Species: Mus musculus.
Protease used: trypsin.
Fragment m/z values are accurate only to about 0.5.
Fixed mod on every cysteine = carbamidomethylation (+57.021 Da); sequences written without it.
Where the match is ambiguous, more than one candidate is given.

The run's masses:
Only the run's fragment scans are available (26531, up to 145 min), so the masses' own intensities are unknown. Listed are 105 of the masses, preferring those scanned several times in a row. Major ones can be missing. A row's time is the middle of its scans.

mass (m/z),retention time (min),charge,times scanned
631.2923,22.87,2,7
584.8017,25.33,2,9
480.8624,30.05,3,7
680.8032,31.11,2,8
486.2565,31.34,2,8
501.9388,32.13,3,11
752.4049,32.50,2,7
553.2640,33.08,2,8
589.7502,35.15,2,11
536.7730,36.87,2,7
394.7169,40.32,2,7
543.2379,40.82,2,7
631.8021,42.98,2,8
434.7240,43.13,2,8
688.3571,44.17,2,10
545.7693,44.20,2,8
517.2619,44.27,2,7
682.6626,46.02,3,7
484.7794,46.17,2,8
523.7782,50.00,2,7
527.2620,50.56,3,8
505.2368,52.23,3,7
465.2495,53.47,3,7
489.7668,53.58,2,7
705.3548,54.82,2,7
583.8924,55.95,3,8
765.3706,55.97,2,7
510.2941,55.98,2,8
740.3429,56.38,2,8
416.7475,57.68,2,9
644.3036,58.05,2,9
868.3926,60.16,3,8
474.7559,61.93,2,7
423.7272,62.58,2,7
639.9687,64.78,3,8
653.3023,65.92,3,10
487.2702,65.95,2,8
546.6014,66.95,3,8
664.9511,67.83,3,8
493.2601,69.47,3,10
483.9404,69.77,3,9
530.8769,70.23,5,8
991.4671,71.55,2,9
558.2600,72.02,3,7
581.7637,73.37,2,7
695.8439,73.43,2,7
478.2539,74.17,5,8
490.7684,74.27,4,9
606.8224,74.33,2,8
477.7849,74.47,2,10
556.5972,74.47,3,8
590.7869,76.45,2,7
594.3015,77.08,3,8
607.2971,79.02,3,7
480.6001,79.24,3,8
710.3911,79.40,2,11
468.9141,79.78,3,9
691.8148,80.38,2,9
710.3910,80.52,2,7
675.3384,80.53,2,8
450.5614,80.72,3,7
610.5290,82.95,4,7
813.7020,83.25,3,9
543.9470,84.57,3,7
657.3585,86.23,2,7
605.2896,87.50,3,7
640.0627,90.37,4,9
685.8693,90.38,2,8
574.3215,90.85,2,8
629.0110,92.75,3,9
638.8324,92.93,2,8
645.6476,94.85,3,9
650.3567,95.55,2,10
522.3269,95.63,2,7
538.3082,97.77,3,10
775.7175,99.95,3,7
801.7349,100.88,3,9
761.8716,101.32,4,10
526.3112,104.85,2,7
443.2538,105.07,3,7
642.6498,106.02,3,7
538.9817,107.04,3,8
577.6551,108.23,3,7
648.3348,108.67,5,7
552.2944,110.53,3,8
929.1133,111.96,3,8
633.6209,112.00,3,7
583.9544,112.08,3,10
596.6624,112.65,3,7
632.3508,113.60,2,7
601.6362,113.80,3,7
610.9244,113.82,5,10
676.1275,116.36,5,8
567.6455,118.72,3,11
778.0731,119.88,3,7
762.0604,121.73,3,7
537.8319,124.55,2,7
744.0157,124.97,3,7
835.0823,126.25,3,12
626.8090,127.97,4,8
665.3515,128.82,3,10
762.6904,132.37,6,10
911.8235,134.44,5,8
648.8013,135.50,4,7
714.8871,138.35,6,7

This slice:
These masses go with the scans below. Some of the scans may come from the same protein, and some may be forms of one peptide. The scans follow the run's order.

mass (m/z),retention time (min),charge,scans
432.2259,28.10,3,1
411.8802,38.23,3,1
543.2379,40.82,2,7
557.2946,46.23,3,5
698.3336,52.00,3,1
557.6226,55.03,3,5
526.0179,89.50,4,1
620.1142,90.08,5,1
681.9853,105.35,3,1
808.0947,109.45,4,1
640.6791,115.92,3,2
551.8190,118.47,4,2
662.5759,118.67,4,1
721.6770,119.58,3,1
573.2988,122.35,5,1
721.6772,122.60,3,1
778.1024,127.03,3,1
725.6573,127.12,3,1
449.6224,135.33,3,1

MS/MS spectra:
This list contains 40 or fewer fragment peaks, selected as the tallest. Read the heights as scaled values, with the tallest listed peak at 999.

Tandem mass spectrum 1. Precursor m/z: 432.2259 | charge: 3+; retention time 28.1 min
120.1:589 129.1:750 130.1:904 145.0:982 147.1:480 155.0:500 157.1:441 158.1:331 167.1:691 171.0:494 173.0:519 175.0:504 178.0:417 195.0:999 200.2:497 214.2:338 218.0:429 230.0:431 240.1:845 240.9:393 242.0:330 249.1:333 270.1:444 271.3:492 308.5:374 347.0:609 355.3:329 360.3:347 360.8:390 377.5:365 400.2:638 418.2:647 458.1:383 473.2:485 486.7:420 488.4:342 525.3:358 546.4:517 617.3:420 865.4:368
Peptide call: ATQEFTAKAEAK
Estimated probability: 99%
Peak labels:
ion	m/z
y1	147.1
y2	218.0
y3	347.0
y4	418.2
y5	546.4
y6	617.3
y8	865.4
b2	173.0
y1-H2O	129.1
a2	145.0
imm(F)	120.1

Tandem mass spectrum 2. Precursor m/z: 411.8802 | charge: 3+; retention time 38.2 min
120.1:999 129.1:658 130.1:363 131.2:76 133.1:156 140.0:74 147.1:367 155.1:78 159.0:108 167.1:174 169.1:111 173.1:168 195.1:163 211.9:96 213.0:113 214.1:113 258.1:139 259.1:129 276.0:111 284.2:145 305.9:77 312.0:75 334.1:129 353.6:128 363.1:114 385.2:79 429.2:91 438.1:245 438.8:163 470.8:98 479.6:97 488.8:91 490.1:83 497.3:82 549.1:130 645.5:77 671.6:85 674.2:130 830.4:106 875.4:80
Peptide call: QETGLRLCEK
Estimated probability: 99%
Peak labels:
ion	m/z
y1	147.1
y2	276.0
y4	549.1
y5++	353.6
y7	875.4
y7++	438.1
y8++	488.8
y1-H2O	129.1
y7-H2O++	429.2
b6-H2O++	334.1
b8-H2O++	470.8
b2 or y2-H2O	258.1
b8++ or y8-H2O++	479.6

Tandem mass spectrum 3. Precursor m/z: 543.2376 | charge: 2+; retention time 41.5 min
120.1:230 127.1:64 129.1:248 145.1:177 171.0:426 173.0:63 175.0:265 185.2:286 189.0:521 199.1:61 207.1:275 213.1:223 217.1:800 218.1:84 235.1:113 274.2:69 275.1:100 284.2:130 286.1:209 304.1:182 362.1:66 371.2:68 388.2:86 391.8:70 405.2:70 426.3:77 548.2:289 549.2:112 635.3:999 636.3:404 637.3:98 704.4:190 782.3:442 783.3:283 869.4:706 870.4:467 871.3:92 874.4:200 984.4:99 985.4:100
Peptide call: TDSFSCNVR
Estimated probability: 99%
Peak labels:
ion	m/z
y1	175.0
y2	274.2
y3	388.2
y4	548.2
y5	635.3
y6	782.3
y6++	391.8
y7	869.4
y8	984.4
b2	217.1
b3	304.1
y3-NH3	371.2
y7-H2O++	426.3
b2-H2O	199.1
b3-H2O	286.1
a2	189.0
imm(F)	120.1
y4 isotope	549.2
y5 isotope	636.3
y6 isotope	783.3
y7 isotope	870.4

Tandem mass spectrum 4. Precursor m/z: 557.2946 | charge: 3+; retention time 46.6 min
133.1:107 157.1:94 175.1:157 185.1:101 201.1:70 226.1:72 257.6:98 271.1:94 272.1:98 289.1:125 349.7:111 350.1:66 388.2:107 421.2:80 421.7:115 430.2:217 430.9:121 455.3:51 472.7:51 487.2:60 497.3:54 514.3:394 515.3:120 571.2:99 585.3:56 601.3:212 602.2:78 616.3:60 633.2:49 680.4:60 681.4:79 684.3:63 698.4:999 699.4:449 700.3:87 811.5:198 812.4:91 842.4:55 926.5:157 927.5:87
Peptide call: CKVNNKDLPSPIER
Estimated probability: 99%
Peak labels:
ion	m/z
y1	175.1
y4	514.3
y4++	257.6
y5	601.3
y6	698.4
y6++	349.7
y7	811.5
y8	926.5
y10++	585.3
b2	289.1
b3	388.2
b5	616.3
b7++	430.2
b12++	684.3
y1-H2O	157.1
y4-NH3	497.3
y6-H2O	680.4
y6-NH3	681.4
b2-H2O	271.1
b2-NH3	272.1
b7-NH3	842.4
b7-H2O++	421.2
a1	133.1
y4 isotope	515.3
y5 isotope	602.2
y6 isotope	699.4
y7 isotope	812.4
y8 isotope	927.5

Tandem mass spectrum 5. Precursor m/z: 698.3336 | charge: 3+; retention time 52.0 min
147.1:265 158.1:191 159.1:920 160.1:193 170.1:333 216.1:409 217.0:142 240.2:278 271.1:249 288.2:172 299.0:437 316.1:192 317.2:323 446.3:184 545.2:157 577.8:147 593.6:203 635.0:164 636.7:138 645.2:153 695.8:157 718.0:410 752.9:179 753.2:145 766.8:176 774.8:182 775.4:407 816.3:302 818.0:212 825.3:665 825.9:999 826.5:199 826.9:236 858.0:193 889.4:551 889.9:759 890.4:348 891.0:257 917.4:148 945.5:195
Peptide call: WEKTDSFSCNVRHEGLK
Estimated probability: 90%
Peak labels:
ion	m/z
y1	147.1
y3	317.2
y4	446.3
y13++	774.8
y14++	825.3
y15++	889.9
b2	316.1
b4	545.2
b15++	917.4
a2	288.2
imm(W)	159.1

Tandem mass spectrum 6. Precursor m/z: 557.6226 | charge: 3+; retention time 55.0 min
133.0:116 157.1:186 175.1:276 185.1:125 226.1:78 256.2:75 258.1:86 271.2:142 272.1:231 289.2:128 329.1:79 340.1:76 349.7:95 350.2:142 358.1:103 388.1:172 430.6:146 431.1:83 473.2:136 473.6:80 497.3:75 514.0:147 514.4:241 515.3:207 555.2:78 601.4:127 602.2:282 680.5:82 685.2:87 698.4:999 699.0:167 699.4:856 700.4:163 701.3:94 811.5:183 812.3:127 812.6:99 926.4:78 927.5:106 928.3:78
Peptide call: CKVNN[Deamidated]KDLPSPIER
Estimated probability: 45%
Other possibilities: CKVN[Deamidated]NKDLPSPIER - 45%
Localization is not certain.
Peak labels (best match):
ion	m/z
y1	175.1
y4	514.4
y5	601.4
y6	698.4
y6++	349.7
y7	811.5
y8	926.4
b2	289.2
b3	388.1
b7++	430.6
y1-H2O	157.1
y4-NH3	497.3
y6-H2O	680.5
b2-H2O	271.2
b2-NH3	272.1
a1	133.0

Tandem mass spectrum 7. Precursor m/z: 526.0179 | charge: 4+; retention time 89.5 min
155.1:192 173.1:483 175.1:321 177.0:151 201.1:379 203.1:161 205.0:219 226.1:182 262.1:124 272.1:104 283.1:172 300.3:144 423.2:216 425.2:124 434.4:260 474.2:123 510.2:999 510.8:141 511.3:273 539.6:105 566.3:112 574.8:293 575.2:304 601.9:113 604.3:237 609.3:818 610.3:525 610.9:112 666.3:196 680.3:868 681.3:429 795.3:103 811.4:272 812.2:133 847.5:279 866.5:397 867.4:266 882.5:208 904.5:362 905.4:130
Peptide call: AEATTLHAAPQGAAMAVSTFR
Estimated probability: 99%
Peak labels:
ion	m/z
y1	175.1
y3	423.2
y4	510.2
y5	609.3
y6	680.3
y7	811.4
y8	882.5
b2	201.1
b3	272.1
b5	474.2
b8	795.3
b9	866.5
b12++	575.2
a2	173.1
b12-NH3++ or b12-H2O++	566.3
y6 isotope	681.3
y7 isotope	812.2
b9 isotope	867.4

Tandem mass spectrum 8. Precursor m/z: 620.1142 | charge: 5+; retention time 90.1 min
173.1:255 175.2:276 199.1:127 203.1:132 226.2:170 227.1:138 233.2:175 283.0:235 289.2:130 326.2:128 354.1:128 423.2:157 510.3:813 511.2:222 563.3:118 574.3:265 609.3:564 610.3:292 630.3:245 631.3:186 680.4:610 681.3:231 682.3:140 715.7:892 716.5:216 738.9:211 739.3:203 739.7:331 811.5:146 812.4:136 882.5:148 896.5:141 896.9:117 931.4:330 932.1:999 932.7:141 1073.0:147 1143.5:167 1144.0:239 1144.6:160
Against scan 7, this peptide measures about 995.49 Da heavier. Shared peaks include that scan's y1, y3, y4, y5, y6, y7 and y8. Moved by the same mass, divided by the ion's charge: that scan's b12++ to 1073.0 (b20++ here).
Peptide call: FLQEQGHRAEATTLHAAPQGAAMAVSTFR
Estimated probability: 90%
Peak labels:
ion	m/z
y1	175.2
y3	423.2
y4	510.3
y5	609.3
y6	680.4
y7	811.5
y8	882.5
b15+++	574.3
b17++	931.4
b20++	1073.0
b20+++	715.7
b21+++	739.3
b22++	1144.0
a2	233.2
y4 isotope	511.2
y5 isotope	610.3
y6 isotope	681.3

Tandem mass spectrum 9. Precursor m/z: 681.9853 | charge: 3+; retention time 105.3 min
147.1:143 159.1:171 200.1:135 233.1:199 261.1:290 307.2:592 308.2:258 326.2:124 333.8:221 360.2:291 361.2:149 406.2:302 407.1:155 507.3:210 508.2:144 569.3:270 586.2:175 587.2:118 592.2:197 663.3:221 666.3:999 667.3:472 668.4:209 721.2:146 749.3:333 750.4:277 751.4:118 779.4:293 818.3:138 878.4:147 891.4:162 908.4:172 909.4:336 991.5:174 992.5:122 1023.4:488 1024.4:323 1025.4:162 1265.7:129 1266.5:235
Peptide call: WRENYCNLELPYVCK
Estimated probability: 99%
Peak labels:
ion	m/z
y1	147.1
y2	307.2
y3	406.2
y4	569.3
y5	666.3
y5++	333.8
y6	779.4
y7	908.4
b4	586.2
b5	749.3
b6	909.4
b7	1023.4
b2-NH3	326.2
y7-NH3 or b6-H2O	891.4
imm(W)	159.1
y5 isotope	667.3
b7 isotope	1024.4

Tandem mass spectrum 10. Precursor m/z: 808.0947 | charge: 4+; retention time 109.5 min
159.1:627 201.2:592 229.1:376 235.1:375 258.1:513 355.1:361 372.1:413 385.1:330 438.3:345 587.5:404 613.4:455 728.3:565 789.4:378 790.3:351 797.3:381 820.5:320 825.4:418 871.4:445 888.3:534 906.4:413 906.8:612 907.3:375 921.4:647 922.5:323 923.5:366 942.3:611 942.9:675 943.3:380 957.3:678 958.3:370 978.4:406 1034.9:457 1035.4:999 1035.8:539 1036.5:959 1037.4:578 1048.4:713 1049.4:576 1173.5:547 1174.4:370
Peptide call: unknown

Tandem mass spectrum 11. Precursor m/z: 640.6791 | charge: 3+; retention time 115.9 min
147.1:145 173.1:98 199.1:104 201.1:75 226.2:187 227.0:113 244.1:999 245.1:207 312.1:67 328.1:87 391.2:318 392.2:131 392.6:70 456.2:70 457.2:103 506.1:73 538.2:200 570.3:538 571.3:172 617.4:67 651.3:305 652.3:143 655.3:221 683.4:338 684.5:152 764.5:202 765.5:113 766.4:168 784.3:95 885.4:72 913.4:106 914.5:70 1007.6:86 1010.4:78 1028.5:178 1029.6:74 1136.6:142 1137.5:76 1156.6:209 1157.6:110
Peptide call: VREANLTEDQILFFPK
Estimated probability: 99%
Peak labels:
ion	m/z
y1	147.1
y2	244.1
y3	391.2
y4	538.2
y5	651.3
y6	764.5
y8	1007.6
y9	1136.6
b4	456.2
b5	570.3
b6	683.4
b7	784.3
b8	913.4
b8++	457.2
b9	1028.5
b10	1156.6
y2-H2O	226.2
b7-H2O	766.4
b9-H2O	1010.4
a6	655.3
b5 isotope	571.3
y5 isotope	652.3
b6 isotope	684.5
b8 isotope	914.5
b9 isotope	1029.6
y9 isotope	1137.5
b10 isotope	1157.6

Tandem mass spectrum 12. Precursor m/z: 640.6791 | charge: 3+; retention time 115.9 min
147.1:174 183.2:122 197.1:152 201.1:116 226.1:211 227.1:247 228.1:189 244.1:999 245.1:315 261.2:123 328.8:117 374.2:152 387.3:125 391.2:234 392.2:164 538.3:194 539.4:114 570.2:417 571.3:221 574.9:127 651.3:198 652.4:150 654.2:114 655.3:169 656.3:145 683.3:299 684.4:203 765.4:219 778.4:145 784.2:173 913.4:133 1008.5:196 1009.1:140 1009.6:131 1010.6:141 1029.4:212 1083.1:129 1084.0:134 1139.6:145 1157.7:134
Same precursor as scan 11 and at about the same time. Shared peaks include scan 11's b5, b6, b8, y1, y2, y3, y4 and y5.
Peptide call: VREANLTEDQILFFPK
Estimated probability: 99%
Peak labels:
ion	m/z
y1	147.1
y2	244.1
y3	391.2
y4	538.3
y5	651.3
b5	570.2
b6	683.3
b8	913.4
b13++	765.4
y2-H2O	226.1
y2-NH3	227.1
y3-NH3	374.2
a6	655.3

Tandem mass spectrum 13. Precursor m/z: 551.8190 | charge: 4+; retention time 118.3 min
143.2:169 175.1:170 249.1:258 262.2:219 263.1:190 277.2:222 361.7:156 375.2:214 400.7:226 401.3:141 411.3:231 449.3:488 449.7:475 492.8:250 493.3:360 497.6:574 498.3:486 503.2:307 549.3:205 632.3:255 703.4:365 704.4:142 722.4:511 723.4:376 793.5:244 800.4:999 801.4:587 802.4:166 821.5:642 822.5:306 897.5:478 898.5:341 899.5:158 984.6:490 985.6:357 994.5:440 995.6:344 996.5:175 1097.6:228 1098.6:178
Peptide call: GLVRAPQVYILPPPAEQLSR
Estimated probability: 99%
Peak labels:
ion	m/z
y1	175.1
y2	262.2
y3	375.2
y4	503.2
y5	632.3
y6	703.4
y7	800.4
y7++	400.7
y8	897.5
y8++	449.3
y9	994.5
b5++	249.1
b7	722.4
b7++	361.7
b8	821.5
b8++	411.3
b9	984.6
b9++	492.8
b10	1097.6
b10++	549.3
a2	143.2
a8	793.5
y6 isotope	704.4
y7 isotope	801.4
b8 isotope	822.5
y8 isotope	898.5
b9 isotope	985.6
y9 isotope	995.6
b10 isotope	1098.6

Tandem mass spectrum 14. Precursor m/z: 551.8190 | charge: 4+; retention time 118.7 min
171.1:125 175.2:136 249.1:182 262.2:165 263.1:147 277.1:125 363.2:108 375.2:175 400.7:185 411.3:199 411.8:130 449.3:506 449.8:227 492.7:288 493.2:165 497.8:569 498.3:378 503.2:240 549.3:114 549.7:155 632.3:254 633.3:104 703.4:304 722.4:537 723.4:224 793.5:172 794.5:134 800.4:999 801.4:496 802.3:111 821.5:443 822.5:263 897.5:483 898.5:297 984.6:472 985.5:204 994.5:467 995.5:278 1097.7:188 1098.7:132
Same precursor as scan 13 and at about the same time. Shared peaks include scan 13's y4, y5, y6, y7, y7++, y8, y8++ and y9.
Peptide call: GLVRAPQVYILPPPAEQLSR
Estimated probability: 99%
Peak labels:
ion	m/z
y1	175.2
y2	262.2
y3	375.2
y4	503.2
y5	632.3
y6	703.4
y7	800.4
y7++	400.7
y8	897.5
y8++	449.3
y9	994.5
y9++	497.8
b2	171.1
b5++	249.1
b7	722.4
b8	821.5
b8++	411.3
b9	984.6
b9++	492.7
b10	1097.7
b10++	549.7
a8	793.5
y5 isotope	633.3
b7 isotope	723.4
y7 isotope	801.4
b8 isotope	822.5
y8 isotope	898.5
b9 isotope	985.5
y9 isotope	995.5
b10 isotope	1098.7

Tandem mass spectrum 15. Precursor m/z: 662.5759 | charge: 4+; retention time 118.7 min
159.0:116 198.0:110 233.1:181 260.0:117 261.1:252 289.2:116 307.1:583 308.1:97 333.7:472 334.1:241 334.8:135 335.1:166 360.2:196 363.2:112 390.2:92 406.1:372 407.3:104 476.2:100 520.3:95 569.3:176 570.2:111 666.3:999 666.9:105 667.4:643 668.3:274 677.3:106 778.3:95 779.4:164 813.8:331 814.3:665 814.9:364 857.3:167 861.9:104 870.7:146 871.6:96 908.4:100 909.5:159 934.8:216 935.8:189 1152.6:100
Relative to scan 9, the neutral mass is about 603.34 Da heavier. Recurring here: scan 9's y2, y3, y4, y5, y5++, y6 and y7.
Peptide call: ASGFLKWRENYCNLELPYVCK
Estimated probability: 99%
Peak labels:
ion	m/z
y2	307.1
y3	406.1
y4	569.3
y5	666.3
y5++	333.7
y6	779.4
y6++	390.2
y7	908.4
b4	363.2
b5	476.2
b11++	677.3
b13++	814.3
b14++	870.7
b15++	934.8
y2-H2O	289.2
b3-H2O	198.0
y12-NH3++ or y12-H2O++	778.3
b14-NH3++ or b14-H2O++	861.9
y3 isotope	407.3

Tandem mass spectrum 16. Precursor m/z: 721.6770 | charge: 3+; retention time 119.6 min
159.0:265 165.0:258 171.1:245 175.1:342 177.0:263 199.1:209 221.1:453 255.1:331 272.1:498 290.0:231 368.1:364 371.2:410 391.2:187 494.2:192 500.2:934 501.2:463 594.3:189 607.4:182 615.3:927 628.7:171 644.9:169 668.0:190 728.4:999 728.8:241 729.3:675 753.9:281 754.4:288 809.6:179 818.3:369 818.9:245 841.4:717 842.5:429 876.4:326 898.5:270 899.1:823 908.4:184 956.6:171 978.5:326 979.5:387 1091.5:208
Peptide call: YGFCETADQLHILN[Deamidated]EVPR
Estimated probability: 95%
Peak labels:
ion	m/z
y1	175.1
y2	272.1
y3	371.2
y4	500.2
y5	615.3
y6	728.4
y7	841.4
y8	978.5
y9	1091.5
y11++	668.0
y13++	754.4
y14++	818.3
y15++	898.5
b2	221.1
b3	368.1
y2-NH3	255.1
y14-H2O++	809.6
y7 isotope	842.5

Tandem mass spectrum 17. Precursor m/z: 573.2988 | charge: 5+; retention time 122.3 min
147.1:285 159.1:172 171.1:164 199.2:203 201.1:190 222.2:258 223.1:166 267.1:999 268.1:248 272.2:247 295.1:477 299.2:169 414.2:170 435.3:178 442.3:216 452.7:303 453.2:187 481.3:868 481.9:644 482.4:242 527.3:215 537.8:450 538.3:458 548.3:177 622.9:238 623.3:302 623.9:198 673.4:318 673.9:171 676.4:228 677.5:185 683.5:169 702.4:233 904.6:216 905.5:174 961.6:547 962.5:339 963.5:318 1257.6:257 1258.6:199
Peptide call: no peptide assigned

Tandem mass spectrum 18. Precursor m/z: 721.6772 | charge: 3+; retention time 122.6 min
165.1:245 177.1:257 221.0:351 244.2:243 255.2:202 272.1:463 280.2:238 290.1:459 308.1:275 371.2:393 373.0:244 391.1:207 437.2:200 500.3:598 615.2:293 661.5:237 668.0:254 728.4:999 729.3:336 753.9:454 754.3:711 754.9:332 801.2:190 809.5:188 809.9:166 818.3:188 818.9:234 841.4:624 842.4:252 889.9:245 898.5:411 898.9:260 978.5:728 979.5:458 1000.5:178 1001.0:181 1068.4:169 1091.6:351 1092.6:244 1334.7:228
The same precursor as scan 16, but 3 min later. Shared peaks include that scan's y6, y7, y8, y9, y11++, y13++, y14++ and y15++.
Peptide call: YGFCETADQLHILN[Deamidated]EVPR
Estimated probability: 99%
Peak labels:
ion	m/z
y2	272.1
y3	371.2
y4	500.3
y5	615.2
y5++	308.1
y6	728.4
y7	841.4
y8	978.5
y9	1091.6
y11	1334.7
y11++	668.0
y13++	754.3
y14++	818.3
y15++	898.5
y17++	1000.5
b2	221.0
y14-H2O++	809.5
a7	801.2
y6 isotope	729.3
y7 isotope	842.4
y8 isotope	979.5
y9 isotope	1092.6

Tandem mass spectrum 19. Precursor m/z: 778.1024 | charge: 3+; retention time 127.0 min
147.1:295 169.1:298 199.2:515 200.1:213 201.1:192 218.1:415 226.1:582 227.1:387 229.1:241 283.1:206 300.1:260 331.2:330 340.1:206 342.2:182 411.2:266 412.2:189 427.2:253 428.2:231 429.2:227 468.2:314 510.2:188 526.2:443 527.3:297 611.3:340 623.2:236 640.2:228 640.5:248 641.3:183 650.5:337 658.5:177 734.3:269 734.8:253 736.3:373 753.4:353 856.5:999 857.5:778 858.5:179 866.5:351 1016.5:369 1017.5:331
Peptide call: LIANLEVIPAGPQCPTVEVIAK
Estimated probability: 90%
Peak labels:
ion	m/z
y1	147.1
y2	218.1
y3	331.2
y6	658.5
y8	856.5
y9	1016.5
y14++	734.3
b7	753.4
b8	866.5
b7-NH3	736.3
a2	199.2

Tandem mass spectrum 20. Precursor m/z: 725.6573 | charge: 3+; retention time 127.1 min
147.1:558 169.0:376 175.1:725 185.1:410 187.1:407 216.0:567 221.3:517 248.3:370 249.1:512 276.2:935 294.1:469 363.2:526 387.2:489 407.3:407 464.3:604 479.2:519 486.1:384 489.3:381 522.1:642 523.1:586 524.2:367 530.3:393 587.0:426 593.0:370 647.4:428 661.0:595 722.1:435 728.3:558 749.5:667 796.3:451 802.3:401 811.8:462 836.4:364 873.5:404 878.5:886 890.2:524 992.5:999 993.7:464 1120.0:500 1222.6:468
Peptide call: none found

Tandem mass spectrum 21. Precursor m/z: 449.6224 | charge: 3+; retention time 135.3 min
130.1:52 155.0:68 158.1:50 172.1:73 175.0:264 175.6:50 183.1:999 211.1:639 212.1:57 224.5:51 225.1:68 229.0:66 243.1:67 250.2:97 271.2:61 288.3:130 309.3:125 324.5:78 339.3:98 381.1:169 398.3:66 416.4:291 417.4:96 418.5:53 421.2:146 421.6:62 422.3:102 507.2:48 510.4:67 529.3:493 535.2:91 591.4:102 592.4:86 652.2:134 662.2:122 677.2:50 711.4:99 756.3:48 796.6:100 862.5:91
Peptide call: PLPILGNLLQLR
Estimated probability: 90%
Peak labels:
ion	m/z
y1	175.0
y2	288.3
y3	416.4
y4	529.3
y6	756.3
b2	211.1
b4	421.2
b6	591.4
y1-NH3	158.1
y2-NH3	271.2
a2	183.1
y3 isotope	417.4

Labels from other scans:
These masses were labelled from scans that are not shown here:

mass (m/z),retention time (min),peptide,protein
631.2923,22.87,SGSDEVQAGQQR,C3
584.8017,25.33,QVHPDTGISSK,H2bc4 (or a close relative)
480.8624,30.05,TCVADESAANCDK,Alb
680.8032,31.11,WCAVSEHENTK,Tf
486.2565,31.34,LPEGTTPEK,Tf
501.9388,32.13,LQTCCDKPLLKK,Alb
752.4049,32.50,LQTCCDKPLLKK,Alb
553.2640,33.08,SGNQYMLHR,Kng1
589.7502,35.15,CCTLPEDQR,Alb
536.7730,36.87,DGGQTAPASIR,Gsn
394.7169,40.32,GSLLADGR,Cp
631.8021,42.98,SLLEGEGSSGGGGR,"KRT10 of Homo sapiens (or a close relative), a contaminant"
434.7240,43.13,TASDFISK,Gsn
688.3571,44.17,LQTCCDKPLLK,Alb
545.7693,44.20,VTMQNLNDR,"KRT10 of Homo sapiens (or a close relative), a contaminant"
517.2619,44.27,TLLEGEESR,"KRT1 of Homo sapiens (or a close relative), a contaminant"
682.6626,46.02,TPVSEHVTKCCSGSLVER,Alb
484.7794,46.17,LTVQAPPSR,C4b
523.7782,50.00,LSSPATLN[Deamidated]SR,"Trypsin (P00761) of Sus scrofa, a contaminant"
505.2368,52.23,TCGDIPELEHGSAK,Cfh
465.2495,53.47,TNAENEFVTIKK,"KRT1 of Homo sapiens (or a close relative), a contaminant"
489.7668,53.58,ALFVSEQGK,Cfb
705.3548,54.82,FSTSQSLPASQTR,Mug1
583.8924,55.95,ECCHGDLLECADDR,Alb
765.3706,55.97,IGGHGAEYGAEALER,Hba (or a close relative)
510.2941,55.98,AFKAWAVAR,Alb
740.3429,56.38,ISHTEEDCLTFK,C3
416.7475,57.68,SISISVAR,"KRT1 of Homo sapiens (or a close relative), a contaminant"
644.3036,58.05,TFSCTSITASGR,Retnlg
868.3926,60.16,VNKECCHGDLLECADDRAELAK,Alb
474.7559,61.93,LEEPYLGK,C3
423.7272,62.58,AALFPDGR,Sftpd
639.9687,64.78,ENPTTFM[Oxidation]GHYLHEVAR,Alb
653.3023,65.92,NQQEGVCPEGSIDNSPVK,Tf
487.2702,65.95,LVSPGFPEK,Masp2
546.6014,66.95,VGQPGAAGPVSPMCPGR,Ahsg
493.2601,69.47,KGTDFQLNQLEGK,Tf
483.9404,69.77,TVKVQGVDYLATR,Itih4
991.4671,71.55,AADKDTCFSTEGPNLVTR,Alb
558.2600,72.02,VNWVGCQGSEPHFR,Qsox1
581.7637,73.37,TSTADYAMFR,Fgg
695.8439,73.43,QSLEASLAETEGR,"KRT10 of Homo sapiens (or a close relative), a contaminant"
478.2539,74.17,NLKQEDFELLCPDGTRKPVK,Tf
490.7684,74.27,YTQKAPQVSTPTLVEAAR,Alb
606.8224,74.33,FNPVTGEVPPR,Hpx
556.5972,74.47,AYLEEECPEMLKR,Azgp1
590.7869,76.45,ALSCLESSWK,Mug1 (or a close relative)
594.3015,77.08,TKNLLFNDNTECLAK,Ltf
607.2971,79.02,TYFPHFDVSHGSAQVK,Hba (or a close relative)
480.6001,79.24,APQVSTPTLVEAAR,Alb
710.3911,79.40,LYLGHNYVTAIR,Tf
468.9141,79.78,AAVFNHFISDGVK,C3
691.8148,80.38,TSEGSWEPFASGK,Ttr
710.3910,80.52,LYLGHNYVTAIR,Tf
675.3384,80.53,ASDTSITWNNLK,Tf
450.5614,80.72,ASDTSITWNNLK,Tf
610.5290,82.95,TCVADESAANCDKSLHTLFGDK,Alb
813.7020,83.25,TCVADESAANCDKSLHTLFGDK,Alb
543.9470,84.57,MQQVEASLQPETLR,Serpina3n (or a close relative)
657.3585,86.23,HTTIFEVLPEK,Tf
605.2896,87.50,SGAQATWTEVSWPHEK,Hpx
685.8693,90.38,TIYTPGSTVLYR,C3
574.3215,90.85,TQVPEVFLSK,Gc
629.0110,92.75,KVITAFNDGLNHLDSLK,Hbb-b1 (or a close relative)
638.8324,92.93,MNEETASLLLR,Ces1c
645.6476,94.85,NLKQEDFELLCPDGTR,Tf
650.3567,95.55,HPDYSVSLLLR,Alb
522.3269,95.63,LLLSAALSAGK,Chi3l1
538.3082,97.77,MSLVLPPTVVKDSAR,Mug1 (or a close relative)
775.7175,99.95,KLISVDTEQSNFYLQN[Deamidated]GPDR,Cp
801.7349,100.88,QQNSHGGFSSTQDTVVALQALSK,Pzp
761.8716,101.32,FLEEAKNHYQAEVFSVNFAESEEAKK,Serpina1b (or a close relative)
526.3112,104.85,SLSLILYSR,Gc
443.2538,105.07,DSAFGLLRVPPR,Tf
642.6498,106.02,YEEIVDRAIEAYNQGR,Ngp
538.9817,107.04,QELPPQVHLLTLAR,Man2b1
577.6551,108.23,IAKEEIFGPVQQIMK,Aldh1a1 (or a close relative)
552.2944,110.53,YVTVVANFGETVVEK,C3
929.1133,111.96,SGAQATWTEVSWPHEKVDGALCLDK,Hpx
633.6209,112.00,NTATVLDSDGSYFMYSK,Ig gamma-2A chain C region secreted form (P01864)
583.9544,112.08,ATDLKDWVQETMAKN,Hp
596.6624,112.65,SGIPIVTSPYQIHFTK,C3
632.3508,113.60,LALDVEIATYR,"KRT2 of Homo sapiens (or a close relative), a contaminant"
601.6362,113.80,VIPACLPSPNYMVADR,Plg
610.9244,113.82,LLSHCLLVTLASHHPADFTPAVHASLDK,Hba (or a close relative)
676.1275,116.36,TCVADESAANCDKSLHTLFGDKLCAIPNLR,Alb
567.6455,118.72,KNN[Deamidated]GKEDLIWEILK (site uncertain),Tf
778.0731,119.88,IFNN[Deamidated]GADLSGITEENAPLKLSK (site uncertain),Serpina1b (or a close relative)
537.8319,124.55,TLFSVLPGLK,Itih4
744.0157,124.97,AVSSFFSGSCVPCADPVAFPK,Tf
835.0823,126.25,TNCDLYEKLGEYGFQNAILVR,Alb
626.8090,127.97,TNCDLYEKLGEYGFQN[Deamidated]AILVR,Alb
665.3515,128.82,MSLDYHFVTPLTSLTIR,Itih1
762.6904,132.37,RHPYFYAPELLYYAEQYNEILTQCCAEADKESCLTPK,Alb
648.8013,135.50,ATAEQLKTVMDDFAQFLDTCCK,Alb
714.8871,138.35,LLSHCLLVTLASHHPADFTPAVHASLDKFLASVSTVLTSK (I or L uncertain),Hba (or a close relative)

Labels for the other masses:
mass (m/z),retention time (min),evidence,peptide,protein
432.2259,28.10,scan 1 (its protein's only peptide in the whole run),ATQEFTAKAEAK,Npl (rests on one peptide)
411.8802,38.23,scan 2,QETGLRLCEK,Arpc3
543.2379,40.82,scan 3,TDSFSCNVR,Ighg2b
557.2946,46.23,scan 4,CKVNNKDLPSPIER,Ighg2b
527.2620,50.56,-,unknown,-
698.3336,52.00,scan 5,WEKTDSFSCNVRHEGLK,Ighg2b
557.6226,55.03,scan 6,CKVNN[Deamidated]KDLPSPIER (site uncertain),Ighg2b
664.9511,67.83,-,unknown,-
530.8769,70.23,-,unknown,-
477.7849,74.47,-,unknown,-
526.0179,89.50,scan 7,AEATTLHAAPQGAAMAVSTFR,C8g
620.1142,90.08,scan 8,FLQEQGHRAEATTLHAAPQGAAMAVSTFR,C8g
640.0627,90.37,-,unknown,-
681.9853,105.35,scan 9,WRENYCNLELPYVCK,Reg3g
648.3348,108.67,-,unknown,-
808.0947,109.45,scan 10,unknown,-
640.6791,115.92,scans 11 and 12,VREANLTEDQILFFPK,C8g
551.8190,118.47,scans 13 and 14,GLVRAPQVYILPPPAEQLSR,Ighg2b
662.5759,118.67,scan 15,ASGFLKWRENYCNLELPYVCK,Reg3g
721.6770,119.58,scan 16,YGFCETADQLHILN[Deamidated]EVPR,C8g
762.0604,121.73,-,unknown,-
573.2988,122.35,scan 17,unknown,-
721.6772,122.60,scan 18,YGFCETADQLHILN[Deamidated]EVPR,C8g
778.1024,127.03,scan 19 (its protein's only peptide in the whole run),LIANLEVIPAGPQCPTVEVIAK,Cxcl5 (rests on one peptide)
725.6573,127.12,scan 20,unknown,-
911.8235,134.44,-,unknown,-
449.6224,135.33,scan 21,PLPILGNLLQLR,-

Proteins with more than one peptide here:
- Scans 3, 4, 5, 6, 13 and 14: 4 peptides of Immunoglobulin heavy constant gamma 2B (Ighg2b, P01867). These scans cover residues 209-222, 229-248 and 305-321 of its 404 residues.
- Scans 7, 8, 11, 12, 16 and 18: 4 peptides of Complement component C8 gamma chain (C8g, Q8VCG4). These scans cover residues 62-90 and 169-202 of its 202 residues.
- Scans 9 and 15: 2 peptides of Regenerating islet-derived protein 3-gamma (Reg3g, O09049). These scans cover residues 151-171 of its 174 residues.